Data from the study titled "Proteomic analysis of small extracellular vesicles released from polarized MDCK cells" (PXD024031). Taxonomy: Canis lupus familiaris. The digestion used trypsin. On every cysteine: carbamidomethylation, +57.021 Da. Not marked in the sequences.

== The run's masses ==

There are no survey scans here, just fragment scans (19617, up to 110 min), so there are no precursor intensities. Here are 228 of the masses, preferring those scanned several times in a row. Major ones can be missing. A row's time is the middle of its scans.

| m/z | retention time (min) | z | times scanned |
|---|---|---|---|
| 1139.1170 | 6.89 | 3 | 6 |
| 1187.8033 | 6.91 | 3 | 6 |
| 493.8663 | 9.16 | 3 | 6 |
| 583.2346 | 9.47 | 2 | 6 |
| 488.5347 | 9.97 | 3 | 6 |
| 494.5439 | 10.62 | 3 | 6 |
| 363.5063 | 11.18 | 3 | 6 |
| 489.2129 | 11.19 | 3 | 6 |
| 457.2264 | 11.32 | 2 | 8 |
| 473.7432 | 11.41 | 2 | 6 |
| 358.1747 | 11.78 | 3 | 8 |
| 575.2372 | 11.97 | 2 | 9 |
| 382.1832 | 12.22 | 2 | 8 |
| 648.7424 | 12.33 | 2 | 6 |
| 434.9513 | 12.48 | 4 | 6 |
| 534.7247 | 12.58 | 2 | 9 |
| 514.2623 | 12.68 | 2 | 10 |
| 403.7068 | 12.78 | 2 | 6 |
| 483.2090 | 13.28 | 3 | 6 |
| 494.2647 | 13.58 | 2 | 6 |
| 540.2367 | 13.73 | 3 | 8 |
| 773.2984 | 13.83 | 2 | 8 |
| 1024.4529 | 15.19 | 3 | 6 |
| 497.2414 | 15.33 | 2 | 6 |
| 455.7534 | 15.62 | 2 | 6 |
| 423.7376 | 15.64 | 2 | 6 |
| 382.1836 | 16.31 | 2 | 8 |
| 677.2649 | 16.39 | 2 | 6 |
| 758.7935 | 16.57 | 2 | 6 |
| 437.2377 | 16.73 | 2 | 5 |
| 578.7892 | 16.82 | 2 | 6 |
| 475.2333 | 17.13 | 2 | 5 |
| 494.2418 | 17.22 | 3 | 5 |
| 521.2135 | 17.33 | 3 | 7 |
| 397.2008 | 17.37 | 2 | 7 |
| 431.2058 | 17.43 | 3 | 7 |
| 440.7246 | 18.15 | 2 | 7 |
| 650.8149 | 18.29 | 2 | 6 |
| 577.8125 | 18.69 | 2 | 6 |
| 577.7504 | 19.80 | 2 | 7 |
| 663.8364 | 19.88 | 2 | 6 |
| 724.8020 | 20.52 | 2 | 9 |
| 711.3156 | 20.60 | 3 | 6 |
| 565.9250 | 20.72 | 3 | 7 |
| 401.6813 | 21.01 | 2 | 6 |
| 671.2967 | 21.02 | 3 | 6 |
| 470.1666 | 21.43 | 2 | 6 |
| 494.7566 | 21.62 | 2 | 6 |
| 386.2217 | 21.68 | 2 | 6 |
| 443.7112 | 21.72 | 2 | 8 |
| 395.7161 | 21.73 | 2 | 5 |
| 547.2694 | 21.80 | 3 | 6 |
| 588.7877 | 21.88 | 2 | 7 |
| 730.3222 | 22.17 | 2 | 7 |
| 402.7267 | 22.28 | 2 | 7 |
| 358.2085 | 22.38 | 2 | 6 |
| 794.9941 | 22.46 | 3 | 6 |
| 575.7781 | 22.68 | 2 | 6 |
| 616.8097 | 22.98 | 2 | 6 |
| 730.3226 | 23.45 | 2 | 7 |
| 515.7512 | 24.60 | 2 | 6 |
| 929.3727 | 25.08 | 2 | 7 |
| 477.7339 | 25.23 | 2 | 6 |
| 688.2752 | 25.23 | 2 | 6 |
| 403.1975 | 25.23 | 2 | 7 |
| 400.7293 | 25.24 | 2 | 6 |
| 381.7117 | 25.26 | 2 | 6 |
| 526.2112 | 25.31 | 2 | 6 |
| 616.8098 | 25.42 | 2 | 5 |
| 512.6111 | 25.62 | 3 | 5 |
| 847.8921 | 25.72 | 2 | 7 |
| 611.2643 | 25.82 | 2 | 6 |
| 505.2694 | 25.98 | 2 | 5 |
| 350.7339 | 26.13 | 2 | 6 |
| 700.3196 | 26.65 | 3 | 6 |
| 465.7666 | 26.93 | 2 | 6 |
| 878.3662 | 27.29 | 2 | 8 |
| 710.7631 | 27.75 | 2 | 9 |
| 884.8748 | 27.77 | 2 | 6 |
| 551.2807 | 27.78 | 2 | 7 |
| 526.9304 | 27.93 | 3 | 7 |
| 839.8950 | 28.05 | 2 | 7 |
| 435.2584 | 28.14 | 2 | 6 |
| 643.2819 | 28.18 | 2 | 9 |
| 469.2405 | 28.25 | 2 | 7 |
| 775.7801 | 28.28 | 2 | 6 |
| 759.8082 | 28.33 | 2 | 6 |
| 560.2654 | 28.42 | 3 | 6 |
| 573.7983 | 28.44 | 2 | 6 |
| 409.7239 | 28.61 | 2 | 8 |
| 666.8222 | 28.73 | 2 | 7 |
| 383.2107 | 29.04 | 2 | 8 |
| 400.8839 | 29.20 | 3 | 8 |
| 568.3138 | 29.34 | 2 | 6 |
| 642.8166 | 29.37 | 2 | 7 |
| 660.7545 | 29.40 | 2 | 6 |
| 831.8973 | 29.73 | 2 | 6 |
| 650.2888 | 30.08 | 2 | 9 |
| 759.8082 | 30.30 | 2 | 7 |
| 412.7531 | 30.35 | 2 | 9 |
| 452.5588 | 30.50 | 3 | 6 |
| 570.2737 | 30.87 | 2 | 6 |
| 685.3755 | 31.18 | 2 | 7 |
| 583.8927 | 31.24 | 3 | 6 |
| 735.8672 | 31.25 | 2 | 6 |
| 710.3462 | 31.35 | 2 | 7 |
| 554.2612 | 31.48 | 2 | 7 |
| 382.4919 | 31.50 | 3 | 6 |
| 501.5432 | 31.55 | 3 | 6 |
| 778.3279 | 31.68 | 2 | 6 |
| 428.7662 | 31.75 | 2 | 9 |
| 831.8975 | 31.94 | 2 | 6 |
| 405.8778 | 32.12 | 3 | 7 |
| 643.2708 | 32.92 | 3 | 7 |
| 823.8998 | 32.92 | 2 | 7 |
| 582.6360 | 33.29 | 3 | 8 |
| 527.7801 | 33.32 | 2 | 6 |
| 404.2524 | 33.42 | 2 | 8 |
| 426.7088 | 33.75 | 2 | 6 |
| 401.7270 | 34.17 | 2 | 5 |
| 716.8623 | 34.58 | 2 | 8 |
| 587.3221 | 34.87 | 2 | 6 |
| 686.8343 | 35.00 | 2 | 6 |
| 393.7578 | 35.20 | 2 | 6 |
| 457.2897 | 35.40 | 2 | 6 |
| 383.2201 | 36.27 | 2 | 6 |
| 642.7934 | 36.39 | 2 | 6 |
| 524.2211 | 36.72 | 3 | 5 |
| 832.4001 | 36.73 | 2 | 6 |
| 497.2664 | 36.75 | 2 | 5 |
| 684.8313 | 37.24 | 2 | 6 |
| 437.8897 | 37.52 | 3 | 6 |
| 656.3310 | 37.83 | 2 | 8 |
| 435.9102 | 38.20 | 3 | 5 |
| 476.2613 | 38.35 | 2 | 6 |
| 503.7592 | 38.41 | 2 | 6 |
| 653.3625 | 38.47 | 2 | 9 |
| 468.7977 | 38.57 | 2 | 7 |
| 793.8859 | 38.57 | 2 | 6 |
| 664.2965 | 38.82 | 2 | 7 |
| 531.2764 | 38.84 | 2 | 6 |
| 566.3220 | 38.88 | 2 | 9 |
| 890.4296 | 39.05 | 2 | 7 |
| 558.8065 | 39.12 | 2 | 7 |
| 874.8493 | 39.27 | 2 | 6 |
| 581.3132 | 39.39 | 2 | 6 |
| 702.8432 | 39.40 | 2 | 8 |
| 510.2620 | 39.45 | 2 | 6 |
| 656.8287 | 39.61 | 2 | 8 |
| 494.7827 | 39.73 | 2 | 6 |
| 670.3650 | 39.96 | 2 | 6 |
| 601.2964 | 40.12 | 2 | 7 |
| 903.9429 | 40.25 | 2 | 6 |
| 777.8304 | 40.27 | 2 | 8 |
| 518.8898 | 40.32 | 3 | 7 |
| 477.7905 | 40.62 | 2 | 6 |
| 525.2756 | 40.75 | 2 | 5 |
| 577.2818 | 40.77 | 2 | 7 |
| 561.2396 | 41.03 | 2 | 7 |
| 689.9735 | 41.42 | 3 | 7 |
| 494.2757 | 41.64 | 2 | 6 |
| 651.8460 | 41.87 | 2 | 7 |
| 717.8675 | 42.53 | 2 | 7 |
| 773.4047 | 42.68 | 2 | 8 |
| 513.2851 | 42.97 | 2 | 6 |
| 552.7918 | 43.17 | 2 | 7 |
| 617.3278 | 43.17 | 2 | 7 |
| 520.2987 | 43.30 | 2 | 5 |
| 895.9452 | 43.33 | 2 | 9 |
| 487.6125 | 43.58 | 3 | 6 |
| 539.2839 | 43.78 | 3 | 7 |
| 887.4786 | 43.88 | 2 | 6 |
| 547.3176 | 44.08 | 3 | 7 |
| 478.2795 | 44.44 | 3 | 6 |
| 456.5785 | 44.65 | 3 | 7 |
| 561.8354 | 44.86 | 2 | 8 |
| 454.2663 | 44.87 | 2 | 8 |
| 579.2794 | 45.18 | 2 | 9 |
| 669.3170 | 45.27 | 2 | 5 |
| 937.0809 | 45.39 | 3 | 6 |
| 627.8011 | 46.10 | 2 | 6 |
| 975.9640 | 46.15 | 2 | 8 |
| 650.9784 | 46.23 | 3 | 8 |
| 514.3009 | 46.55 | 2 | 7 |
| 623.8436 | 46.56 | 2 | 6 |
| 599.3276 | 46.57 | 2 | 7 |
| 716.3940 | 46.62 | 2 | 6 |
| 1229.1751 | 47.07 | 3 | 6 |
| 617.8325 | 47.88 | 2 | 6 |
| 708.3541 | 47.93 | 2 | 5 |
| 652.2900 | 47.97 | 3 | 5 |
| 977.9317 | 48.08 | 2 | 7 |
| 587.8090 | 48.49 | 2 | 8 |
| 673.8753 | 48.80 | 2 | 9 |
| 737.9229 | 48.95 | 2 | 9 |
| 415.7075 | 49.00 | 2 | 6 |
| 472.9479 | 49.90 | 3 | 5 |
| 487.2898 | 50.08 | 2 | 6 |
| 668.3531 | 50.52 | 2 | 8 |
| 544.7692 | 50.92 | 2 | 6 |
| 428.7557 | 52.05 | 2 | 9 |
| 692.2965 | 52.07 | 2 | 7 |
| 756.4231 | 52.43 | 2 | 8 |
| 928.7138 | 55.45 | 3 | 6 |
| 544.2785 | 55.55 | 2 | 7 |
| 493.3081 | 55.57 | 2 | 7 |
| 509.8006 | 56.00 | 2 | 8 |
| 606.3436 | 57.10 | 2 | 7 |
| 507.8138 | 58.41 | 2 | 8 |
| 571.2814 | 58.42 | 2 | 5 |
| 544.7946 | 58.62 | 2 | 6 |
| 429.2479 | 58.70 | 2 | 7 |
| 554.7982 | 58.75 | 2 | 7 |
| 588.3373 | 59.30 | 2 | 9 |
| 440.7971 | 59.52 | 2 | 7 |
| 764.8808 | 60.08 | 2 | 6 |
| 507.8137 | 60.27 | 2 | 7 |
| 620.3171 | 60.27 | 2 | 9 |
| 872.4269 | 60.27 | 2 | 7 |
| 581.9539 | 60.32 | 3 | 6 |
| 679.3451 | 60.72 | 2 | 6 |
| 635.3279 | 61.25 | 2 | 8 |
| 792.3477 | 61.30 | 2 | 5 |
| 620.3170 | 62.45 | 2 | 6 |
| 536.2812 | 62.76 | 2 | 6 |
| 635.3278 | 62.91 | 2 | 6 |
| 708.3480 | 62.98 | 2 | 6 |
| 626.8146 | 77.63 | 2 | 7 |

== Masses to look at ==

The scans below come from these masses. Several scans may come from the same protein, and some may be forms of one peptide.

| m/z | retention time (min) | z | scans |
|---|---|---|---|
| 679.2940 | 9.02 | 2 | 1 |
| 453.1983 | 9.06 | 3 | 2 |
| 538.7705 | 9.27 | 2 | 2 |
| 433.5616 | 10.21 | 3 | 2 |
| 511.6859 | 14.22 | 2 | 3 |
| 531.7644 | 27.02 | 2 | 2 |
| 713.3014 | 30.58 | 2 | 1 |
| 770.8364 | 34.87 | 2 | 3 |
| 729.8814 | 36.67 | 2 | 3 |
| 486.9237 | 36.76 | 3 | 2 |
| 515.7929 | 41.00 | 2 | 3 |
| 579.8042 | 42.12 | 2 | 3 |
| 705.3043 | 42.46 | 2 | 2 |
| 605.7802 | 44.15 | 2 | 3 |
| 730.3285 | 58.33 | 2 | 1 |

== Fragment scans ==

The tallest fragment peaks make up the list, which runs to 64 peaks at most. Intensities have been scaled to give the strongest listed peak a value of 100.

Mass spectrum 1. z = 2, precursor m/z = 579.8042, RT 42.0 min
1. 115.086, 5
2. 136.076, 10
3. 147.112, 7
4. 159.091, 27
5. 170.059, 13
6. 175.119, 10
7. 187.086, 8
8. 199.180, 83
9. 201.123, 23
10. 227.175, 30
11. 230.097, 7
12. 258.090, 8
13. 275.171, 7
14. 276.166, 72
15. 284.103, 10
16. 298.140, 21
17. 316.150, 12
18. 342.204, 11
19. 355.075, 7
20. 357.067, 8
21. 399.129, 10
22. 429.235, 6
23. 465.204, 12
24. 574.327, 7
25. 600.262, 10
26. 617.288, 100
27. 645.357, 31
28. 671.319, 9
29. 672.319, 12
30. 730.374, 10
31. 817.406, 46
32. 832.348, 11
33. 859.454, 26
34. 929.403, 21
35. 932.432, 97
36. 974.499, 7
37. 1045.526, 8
Suggested sequence: LVESLDPETR [almost certain, 99%]
Assignments:
y1: 175.119
y2: 276.166
y5: 617.288
y6: 730.374
y7: 817.406
y9: 1045.526
b3: 342.204
b4: 429.235
y5-NH3: 600.262
VES-H2O internal: 298.140
VES internal: 316.150

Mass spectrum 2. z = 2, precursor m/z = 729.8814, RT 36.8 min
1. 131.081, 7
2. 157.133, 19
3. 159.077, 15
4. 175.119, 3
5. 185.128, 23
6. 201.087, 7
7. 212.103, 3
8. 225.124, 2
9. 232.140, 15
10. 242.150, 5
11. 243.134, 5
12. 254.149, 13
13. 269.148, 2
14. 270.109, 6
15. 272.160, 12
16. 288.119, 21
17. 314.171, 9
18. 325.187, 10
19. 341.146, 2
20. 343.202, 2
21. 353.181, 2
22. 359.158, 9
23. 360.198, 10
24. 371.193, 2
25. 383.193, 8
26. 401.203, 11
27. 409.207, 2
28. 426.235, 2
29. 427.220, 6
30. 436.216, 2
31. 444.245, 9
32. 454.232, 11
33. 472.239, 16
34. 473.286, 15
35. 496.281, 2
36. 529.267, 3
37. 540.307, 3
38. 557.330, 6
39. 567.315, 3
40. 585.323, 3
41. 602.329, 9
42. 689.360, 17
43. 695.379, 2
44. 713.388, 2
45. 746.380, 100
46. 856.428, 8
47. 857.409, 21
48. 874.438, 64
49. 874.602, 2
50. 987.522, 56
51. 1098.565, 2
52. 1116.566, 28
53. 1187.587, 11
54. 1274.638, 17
Suggested sequence: LASAELQGSELQGR [almost certain, 99%]
Assignments:
y1: 175.119
y2: 232.140
y3: 360.198
y4: 473.286
y5: 602.329
y6: 689.360
y7: 746.380
y8: 874.438
y9: 987.522
y10: 1116.566
y11: 1187.587
y12: 1274.638
b2: 185.128
b3: 272.160
b4: 343.202
b5: 472.239
b6: 585.323
b7: 713.388
y8-H2O: 856.428
y8-NH3: 857.409
y10-H2O: 1098.565
b3-H2O: 254.149
b4-H2O: 325.187
b5-H2O: 454.232
b6-H2O: 567.315
b7-H2O: 695.379
a2: 157.133
a5: 444.245
a6: 557.330
AS-CO internal: 131.081
AS internal: 159.077
AE internal: 201.087
EL-H2O internal: 225.124
LQ internal: 242.150
EL internal: 243.134
SAE-H2O internal: 270.109
SAE internal: 288.119
AEL internal: 314.171
ELQ-H2O internal: 353.181
ASAE internal: 359.158
ELQ internal: 371.193
SAEL internal: 401.203

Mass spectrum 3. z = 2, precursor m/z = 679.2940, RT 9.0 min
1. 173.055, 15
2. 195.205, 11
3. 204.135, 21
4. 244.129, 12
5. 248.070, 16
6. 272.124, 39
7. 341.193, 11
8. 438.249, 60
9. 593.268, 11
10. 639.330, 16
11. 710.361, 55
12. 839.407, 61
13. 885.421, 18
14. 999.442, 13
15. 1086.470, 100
Suggested sequence: DGVSCEASNPHGK [almost certain, 99%]
Assignments:
y2: 204.135
y3: 341.193
y4: 438.249
y6: 639.330
y7: 710.361
y8: 839.407
y9: 999.442
y10: 1086.470
y11 2+: 593.268
b2: 173.055
b3: 272.124
a3: 244.129
SC internal: 248.070

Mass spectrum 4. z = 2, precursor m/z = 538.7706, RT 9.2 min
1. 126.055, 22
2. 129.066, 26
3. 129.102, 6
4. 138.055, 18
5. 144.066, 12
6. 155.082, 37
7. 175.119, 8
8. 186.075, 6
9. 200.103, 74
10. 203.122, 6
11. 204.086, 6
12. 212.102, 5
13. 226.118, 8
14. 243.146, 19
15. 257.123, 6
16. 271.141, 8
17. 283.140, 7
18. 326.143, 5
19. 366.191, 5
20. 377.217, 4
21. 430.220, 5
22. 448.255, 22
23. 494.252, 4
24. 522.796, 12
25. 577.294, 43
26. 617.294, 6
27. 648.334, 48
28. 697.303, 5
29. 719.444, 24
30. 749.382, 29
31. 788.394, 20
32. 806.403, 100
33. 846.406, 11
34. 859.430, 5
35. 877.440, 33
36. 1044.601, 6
Suggested sequence: AGAAGTAEATTR [almost certain, 99%]
Assignments:
y1: 175.119
y3: 377.217
y4: 448.255
y5: 577.294
y6: 648.334
y7: 749.382
y8: 806.403
y9: 877.440
b2: 129.066
b3: 200.103
b4: 271.141
y7-H2O 2+: 366.191
y8-H2O: 788.394
y9-H2O: 859.430
y9-H2O 2+: 430.220
y11-H2O 2+: 494.252
a4: 243.146
GAAG internal: 257.123

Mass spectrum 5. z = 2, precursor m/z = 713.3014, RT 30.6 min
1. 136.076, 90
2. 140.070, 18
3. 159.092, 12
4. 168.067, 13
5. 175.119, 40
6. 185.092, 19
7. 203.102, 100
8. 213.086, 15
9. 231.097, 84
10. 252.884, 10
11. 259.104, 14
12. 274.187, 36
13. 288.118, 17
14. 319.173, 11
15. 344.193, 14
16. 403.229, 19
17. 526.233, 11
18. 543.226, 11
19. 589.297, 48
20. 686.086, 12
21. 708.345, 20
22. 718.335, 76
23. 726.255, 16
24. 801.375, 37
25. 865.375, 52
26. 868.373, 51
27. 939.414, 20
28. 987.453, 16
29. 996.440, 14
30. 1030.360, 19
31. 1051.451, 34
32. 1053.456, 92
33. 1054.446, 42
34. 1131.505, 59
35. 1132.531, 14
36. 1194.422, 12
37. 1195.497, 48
Suggested sequence: TEGSWM[+15.9949]EGEEVR [almost certain, 99%]
Assignments:
y1: 175.119
y2: 274.187
y3: 403.229
y5: 589.297
y6: 718.335
y7: 865.375
y8: 1051.451
y8 2+: 526.233
y10: 1195.497
b2: 231.097
b3: 288.118
y7-CH4SO: 801.375
y8-CH4SO: 987.453
y10-CH4SO: 1131.505
b2-H2O: 213.086
a2: 203.102
Imm-W: 159.092

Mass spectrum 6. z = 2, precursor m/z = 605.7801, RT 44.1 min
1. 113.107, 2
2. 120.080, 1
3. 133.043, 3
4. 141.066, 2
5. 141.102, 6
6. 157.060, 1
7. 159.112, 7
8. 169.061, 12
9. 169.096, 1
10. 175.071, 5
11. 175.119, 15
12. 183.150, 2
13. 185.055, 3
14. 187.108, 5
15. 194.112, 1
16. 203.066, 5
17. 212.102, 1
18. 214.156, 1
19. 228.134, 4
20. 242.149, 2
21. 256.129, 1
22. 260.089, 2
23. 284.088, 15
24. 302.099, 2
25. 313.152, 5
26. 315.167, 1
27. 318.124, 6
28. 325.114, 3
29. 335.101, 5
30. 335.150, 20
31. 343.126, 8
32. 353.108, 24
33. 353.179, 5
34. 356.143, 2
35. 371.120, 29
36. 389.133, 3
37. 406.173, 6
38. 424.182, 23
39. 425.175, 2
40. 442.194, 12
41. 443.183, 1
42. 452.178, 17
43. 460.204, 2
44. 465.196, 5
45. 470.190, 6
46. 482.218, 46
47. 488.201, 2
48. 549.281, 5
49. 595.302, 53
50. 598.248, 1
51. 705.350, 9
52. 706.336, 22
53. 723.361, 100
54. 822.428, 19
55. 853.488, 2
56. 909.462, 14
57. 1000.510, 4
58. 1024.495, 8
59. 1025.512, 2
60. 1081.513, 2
Suggested sequence: EGDSVQLFCR [almost certain, 99%]
Assignments:
y1: 175.119
y2: 335.150
y3: 482.218
y4: 595.302
y5: 723.361
y6: 822.428
y7: 909.462
y8: 1024.495
y9: 1081.513
b3: 302.099
b4: 389.133
b5: 488.201
y2-NH3: 318.124
y3-NH3: 465.196
y5-NH3: 706.336
b2-H2O: 169.061
b3-H2O: 284.088
b4-H2O: 371.120
b5-H2O: 470.190
b6-H2O: 598.248
a5: 460.204
SV-CO internal: 159.112
SV-H2O internal: 169.096
DS-CO internal: 175.071
DS-H2O internal: 185.055
SV internal: 187.108
DS internal: 203.066
QL-CO internal: 214.156
VQ internal: 228.134
QL internal: 242.149
GDS internal: 260.089
SVQ internal: 315.167
Imm-F: 120.080
Imm-C(cam): 133.043

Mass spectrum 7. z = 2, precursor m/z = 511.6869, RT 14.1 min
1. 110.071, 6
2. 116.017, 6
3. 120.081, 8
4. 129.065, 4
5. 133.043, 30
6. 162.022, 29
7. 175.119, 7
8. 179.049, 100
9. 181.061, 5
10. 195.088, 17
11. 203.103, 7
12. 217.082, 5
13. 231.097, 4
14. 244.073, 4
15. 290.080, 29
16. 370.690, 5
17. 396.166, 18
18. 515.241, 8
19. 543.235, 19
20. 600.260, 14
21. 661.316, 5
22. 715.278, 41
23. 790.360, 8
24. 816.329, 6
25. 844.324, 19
Suggested sequence: HGSGGFGDEC [almost certain, 99%]
Assignments:
y1: 179.049
b2: 195.088
b5: 396.166
b6: 543.235
b7: 600.260
b8: 715.278
b9: 844.324
y2-H2O: 290.080
a6: 515.241
a9: 816.329
Imm-H: 110.071
Imm-F: 120.081
Imm-C(cam): 133.043

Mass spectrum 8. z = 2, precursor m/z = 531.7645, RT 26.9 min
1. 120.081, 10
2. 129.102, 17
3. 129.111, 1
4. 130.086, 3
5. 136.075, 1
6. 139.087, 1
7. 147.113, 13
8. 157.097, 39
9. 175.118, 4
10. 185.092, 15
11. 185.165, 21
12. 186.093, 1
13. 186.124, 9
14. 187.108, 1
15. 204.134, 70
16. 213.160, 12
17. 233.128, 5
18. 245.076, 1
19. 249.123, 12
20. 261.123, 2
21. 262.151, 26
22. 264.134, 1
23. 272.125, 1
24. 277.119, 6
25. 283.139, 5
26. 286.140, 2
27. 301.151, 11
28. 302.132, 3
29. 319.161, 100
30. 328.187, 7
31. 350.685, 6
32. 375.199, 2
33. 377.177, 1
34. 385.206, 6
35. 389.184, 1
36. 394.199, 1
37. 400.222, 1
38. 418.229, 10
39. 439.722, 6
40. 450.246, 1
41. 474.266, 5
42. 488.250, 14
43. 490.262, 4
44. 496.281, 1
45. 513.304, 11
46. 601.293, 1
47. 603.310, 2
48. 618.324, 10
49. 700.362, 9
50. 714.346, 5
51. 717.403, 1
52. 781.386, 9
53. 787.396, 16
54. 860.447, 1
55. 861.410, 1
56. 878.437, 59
Suggested sequence: SPPYQLDSR [almost certain, 99%]
Assignments:
y1: 175.118
y2: 262.151
y3: 377.177
y4: 490.262
y5: 618.324
y6: 781.386
y7: 878.437
y7 2+: 439.722
y8 2+: 488.250
b2: 185.092
y5-NH3: 601.293
y5-NH3 2+: 301.151
y7-NH3: 861.410
b3-H2O: 264.134
a2: 157.097
PYQ internal: 389.184
PPYQLD internal: 714.346
Imm-Y: 136.075
Probable second peptide in the scan: FESPEVAER (2+), giving b2 277.119, y3 375.199, y4 474.266, y5 603.310, y6 700.362, y7 787.396

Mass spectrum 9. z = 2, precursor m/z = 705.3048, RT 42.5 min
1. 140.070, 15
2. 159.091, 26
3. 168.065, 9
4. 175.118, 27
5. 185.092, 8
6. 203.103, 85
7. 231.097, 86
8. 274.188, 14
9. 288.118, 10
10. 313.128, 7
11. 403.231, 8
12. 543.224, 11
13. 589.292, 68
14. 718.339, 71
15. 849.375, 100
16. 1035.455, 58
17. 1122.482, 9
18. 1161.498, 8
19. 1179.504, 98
Against scan 5, this peptide measures about 15.99 Da lighter. Shared peaks include scan 5's b2, b3, y1, y2, y3, y5 and y6. Moved by the same mass: scan 5's y7 to 849.375, y8 to 1035.455, y10 to 1179.504.
Suggested sequence: TEGSWMEGEEVR [almost certain, 99%]
Assignments:
y1: 175.118
y2: 274.188
y3: 403.231
y5: 589.292
y6: 718.339
y7: 849.375
y8: 1035.455
y9: 1122.482
y10: 1179.504
b2: 231.097
b3: 288.118
y10-H2O: 1161.498
b5-H2O: 543.224
a2: 203.103
Imm-W: 159.091

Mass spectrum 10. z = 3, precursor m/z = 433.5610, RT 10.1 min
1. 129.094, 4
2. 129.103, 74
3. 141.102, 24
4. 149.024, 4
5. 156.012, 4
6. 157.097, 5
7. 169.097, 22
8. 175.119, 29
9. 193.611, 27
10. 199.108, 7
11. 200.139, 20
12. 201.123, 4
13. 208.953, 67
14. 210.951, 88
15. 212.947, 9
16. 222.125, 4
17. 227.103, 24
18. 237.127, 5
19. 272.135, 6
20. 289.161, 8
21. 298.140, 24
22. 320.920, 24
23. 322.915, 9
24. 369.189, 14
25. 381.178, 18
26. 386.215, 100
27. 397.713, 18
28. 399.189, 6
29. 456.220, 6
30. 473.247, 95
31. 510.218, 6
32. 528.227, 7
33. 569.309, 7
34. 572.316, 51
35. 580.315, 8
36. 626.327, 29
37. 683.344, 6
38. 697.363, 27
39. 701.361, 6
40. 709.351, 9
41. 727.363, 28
Suggested sequence: AKPEATEVSPNR [almost certain, 99%]
Assignments:
y1: 175.119
y2: 289.161
y3: 386.215
y3 2+: 193.611
y4: 473.247
y4 2+: 237.127
y5: 572.316
y6: 701.361
b2: 200.139
b7: 727.363
y2-NH3: 272.135
y3-NH3: 369.189
y4-NH3: 456.220
y6-H2O: 683.344
b6-H2O: 580.315
b7-H2O: 709.351
PE-CO internal: 199.108
PE internal: 227.103
PEA internal: 298.140
PEAT internal: 399.189
PEATE internal: 528.227

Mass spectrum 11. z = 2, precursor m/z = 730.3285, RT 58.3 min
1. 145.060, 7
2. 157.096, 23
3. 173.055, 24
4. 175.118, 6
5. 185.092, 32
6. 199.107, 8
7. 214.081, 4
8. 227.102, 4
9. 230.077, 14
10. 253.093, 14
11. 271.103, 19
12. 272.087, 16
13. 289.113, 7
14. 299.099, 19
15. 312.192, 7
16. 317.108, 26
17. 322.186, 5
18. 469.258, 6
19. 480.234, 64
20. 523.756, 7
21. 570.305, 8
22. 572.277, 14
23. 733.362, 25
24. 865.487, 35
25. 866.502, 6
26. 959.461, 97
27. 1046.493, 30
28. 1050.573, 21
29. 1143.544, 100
Suggested sequence: GDGSPSPEYTFFR [almost certain, 99%]
Assignments:
y1: 175.118
y2: 322.186
y3: 469.258
y4: 570.305
y5: 733.362
y7: 959.461
y7 2+: 480.234
y8: 1046.493
y8 2+: 523.756
y9: 1143.544
y9 2+: 572.277
b2: 173.055
b3: 230.077
b4: 317.108
b4-H2O: 299.099
a2: 145.060
a4: 289.113
SP-CO internal: 157.096
SP internal: 185.092
PE-CO internal: 199.107
PE internal: 227.102

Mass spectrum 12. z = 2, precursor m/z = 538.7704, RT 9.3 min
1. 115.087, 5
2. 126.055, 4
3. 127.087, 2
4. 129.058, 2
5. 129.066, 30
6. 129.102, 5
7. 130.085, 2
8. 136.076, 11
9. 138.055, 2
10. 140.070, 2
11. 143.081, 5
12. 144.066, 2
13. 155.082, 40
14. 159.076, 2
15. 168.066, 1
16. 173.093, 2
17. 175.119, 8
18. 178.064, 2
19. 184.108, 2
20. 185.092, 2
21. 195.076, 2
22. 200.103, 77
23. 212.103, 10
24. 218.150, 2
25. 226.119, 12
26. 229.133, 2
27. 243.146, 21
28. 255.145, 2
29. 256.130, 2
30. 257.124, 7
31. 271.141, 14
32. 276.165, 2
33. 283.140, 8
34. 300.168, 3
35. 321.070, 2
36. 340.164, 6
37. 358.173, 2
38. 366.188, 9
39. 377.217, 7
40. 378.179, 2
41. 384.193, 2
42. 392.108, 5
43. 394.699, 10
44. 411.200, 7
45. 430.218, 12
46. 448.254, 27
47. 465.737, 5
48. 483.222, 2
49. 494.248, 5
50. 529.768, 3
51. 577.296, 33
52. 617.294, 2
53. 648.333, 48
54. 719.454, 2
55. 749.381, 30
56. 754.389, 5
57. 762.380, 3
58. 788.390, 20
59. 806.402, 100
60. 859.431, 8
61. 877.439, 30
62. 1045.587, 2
The same precursor as scan 4 and at about the same time. Recurring here: that scan's y1, y3, y4, y5, y6, y7, y8 and y9.
Suggested sequence: AGAAGTAEATTR [almost certain, 99%]
Assignments:
y1: 175.119
y2: 276.165
y3: 377.217
y4: 448.254
y5: 577.296
y6: 648.333
y7: 749.381
y8: 806.402
y9: 877.439
b2: 129.066
b3: 200.103
b4: 271.141
y7-H2O 2+: 366.188
y8-H2O: 788.390
y8-H2O 2+: 394.699
y9-H2O: 859.431
y9-H2O 2+: 430.218
y10-H2O 2+: 465.737
y11-H2O 2+: 494.248
b6-H2O: 411.200
a4: 243.146
precursor-H2O 2+: 529.768
AA-CO internal: 115.087
AA internal: 143.081
TA-H2O internal: 155.082
GT internal: 159.076
TA internal: 173.093
GAAG internal: 257.124

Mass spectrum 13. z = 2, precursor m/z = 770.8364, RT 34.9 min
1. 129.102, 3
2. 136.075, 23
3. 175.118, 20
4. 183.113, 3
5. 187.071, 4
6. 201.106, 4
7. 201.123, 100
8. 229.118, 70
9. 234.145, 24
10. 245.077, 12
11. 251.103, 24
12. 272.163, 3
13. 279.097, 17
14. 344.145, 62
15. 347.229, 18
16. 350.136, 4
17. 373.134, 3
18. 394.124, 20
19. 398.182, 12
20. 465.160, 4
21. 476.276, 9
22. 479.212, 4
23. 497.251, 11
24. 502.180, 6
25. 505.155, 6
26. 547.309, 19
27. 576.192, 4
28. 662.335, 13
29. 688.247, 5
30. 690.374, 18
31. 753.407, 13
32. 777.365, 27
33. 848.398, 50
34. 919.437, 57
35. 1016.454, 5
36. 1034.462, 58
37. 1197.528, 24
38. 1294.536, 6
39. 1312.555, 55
Suggested sequence: VEDYDAADDAELSK [almost certain, 99%]
Assignments:
y2: 234.145
y3: 347.229
y4: 476.276
y5: 547.309
y6: 662.335
y7: 777.365
y8: 848.398
y9: 919.437
y10: 1034.462
y11: 1197.528
y12: 1312.555
b2: 229.118
b3: 344.145
y1-H2O: 129.102
y10-H2O: 1016.454
y12-H2O: 1294.536
a2: 201.123
DA internal: 187.071
ED internal: 245.077
DY-CO internal: 251.103
DY internal: 279.097
YDA internal: 350.136
DAAD internal: 373.134
DYD internal: 394.124
DYDA internal: 465.160
Imm-Y: 136.075

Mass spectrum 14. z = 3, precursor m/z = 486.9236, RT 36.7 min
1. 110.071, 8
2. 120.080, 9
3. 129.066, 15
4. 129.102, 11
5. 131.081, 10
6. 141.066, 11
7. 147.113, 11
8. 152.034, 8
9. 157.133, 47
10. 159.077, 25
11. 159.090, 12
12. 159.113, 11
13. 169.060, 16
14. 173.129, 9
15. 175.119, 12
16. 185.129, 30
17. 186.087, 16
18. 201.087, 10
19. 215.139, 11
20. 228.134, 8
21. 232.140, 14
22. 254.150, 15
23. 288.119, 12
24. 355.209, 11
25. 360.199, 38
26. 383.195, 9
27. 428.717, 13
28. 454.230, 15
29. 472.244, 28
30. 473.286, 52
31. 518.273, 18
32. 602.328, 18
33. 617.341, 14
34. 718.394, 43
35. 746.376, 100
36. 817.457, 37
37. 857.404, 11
Same neutral mass as scan 2, at another charge and at about the same time. Recurring here: scan 2's b2, b5, y1, y2, y3, y4, y5 and y7.
Suggested sequence: LASAELQGSELQGR [almost certain, 99%]
Assignments:
y1: 175.119
y2: 232.140
y3: 360.199
y4: 473.286
y5: 602.328
y7: 746.376
b2: 185.129
b5: 472.244
y8-NH3: 857.404
y8-H2O 2+: 428.717
b3-H2O: 254.150
b5-H2O: 454.230
a2: 157.133
AS-CO internal: 131.081
AS-H2O internal: 141.066
AS internal: 159.077
AE internal: 201.087
SAE internal: 288.119
Probable second peptide in the scan: GQGTLSVVTVYHAK (3+), giving y1 147.113, b2 186.087, y3 355.209, y4 518.273, y5 617.341, y7 817.457

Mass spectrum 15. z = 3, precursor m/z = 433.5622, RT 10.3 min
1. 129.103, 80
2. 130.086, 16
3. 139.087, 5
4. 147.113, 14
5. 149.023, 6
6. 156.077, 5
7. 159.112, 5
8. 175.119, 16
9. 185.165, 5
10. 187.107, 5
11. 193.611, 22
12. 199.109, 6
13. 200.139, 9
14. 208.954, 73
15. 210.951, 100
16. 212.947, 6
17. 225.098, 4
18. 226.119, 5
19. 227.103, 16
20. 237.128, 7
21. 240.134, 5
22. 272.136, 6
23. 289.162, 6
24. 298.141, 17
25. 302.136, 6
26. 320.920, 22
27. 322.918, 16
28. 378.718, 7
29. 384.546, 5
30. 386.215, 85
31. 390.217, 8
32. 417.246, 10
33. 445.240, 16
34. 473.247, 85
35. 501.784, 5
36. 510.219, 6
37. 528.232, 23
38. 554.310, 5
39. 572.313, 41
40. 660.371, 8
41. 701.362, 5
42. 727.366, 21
Same precursor as scan 10 and at about the same time. The peaks in common include that scan's y1, y2, y3, y3 2+, y4, y4 2+, y5 and y6.
Suggested sequence: AKPEATEVSPNR [almost certain, 99%]
Assignments:
y1: 175.119
y2: 289.162
y3: 386.215
y3 2+: 193.611
y4: 473.247
y4 2+: 237.128
y5: 572.313
y6: 701.362
b2: 200.139
b7: 727.366
y2-NH3: 272.136
y5-H2O: 554.310
b5-H2O 2+: 240.134
PEA internal: 298.141
EAT internal: 302.136
PEATE internal: 528.232

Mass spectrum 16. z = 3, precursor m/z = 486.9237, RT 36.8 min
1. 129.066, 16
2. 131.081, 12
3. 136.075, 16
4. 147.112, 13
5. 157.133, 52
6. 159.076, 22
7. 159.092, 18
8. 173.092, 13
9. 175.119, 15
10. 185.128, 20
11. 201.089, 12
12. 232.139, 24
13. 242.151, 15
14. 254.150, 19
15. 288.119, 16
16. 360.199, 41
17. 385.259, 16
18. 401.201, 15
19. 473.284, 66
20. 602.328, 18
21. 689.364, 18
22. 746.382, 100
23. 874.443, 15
The same precursor as scan 14 and at about the same time. Recurring here: scan 14's b2, y1, y2, y3, y4, y5 and y7.
Suggested sequence: LASAELQGSELQGR [almost certain, 99%]
Assignments:
y1: 175.119
y2: 232.139
y3: 360.199
y4: 473.284
y5: 602.328
y6: 689.364
y7: 746.382
y8: 874.443
b2: 185.128
b3-H2O: 254.150
a2: 157.133
AS-CO internal: 131.081
AS internal: 159.076
AE-CO internal: 173.092
AE internal: 201.089
LQ internal: 242.151
SAE internal: 288.119
SAEL internal: 401.201

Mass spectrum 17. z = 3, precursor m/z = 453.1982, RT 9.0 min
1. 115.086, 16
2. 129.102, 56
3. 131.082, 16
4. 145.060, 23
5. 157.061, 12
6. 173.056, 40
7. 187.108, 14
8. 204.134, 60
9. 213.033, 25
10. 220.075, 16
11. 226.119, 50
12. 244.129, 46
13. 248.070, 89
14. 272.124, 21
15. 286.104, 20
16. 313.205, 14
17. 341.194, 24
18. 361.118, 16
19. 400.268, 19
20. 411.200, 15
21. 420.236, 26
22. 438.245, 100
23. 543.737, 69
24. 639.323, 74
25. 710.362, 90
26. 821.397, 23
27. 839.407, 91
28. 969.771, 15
The same neutral mass as scan 3, at another charge and at about the same time. Recurring here: that scan's b2, b3, y2, y3, y4, y6, y7 and y8.
Suggested sequence: DGVSCEASNPHGK [almost certain, 99%]
Assignments:
y2: 204.134
y3: 341.194
y4: 438.245
y6: 639.323
y7: 710.362
y8: 839.407
y10 2+: 543.737
b2: 173.056
b3: 272.124
y1-H2O: 129.102
y2-NH3: 187.108
y4-H2O: 420.236
y8-H2O: 821.397
y8-H2O 2+: 411.200
a2: 145.060
a3: 244.129
SC-CO internal: 220.075
SC internal: 248.070
CEA internal: 361.118

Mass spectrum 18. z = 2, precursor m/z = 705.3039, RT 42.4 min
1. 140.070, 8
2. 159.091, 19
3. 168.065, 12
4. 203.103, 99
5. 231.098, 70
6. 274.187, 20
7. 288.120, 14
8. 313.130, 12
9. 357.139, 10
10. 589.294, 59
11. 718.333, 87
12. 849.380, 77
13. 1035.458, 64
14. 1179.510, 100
Same precursor as scan 9 and at about the same time. Shared peaks include that scan's b2, b3, y2, y5, y6, y7, y8 and y10.
Suggested sequence: TEGSWMEGEEVR [almost certain, 99%]
Assignments:
y2: 274.187
y5: 589.294
y6: 718.333
y7: 849.380
y8: 1035.458
y10: 1179.510
b2: 231.098
b3: 288.120
b4-H2O: 357.139
a2: 203.103
Imm-W: 159.091

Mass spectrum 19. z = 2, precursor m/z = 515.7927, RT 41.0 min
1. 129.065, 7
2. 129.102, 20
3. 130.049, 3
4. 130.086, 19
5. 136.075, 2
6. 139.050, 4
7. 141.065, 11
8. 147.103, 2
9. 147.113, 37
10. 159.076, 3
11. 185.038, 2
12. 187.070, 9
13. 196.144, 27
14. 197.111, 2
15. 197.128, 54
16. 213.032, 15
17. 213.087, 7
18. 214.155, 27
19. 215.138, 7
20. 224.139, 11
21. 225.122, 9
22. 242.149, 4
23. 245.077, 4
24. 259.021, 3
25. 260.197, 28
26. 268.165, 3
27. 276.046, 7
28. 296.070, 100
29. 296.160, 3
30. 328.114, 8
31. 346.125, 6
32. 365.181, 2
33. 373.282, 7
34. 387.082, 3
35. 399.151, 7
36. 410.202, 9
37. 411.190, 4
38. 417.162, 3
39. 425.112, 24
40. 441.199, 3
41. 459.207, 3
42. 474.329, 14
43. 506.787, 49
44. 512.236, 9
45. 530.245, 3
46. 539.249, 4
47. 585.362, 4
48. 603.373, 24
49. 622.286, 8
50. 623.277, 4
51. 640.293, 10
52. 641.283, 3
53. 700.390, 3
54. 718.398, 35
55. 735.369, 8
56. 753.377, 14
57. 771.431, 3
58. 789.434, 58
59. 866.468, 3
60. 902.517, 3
Suggested sequence: QLADETLLK [almost certain, 99%]
Assignments:
y1: 147.113
y2: 260.197
y3: 373.282
y4: 474.329
y5: 603.373
y6: 718.398
y7: 789.434
y8: 902.517
b2: 242.149
y1-H2O: 129.102
y1-NH3: 130.086
y5-H2O: 585.362
y6-H2O: 700.390
y7-H2O: 771.431
b2-H2O: 224.139
b2-NH3: 225.122
b3-NH3: 296.160
b4-H2O: 410.202
b4-NH3: 411.190
b5-H2O: 539.249
b6-H2O: 640.293
b6-NH3: 641.283
b7-H2O: 753.377
b8-H2O: 866.468
a2: 214.155
precursor-H2O 2+: 506.787
AD-CO internal: 159.076
AD internal: 187.070
TL-H2O internal: 197.128
TL internal: 215.138
DE internal: 245.077
DET-H2O internal: 328.114
DET internal: 346.125
ADET internal: 417.162
DETL internal: 459.207

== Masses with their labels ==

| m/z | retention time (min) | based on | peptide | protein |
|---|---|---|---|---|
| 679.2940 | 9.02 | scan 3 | DGVSCEASNPHGK | BCAM |
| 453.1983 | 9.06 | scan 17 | DGVSCEASNPHGK | BCAM |
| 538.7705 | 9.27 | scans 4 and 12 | AGAAGTAEATTR | BCAM |
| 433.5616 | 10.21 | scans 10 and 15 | AKPEATEVSPNR | BCAM |
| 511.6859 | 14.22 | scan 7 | HGSGGFGDEC | BCAM |
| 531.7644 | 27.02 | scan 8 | SPPYQLDSR | BCAM |
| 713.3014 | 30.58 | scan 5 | TEGSWM[+15.9949]EGEEVR | BCAM |
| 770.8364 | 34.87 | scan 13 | VEDYDAADDAELSK | BCAM |
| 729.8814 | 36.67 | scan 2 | LASAELQGSELQGR | BCAM |
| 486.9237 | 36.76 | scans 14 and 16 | LASAELQGSELQGR | BCAM |
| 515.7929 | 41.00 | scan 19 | QLADETLLK | LMNB1 |
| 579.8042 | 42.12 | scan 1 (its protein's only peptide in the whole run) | LVESLDPETR | MIPEP (rests on one peptide) |
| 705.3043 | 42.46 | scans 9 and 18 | TEGSWMEGEEVR | BCAM |
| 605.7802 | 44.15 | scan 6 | EGDSVQLFCR | BCAM |
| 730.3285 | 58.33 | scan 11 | GDGSPSPEYTFFR | BCAM |

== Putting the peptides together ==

- Scans 2, 3, 4, 5, 6, 7, 8, 9, 10, 11, 12, 13, 14, 15, 16, 17 and 18: 10 peptides of Basal cell adhesion molecule (BCAM, A0A8C0RAP6). These scans cover residues 78-91, 99-107, 129-140, 145-156, 283-305, 339-352, 459-470, 518-530 and 619-628 of its 628 residues.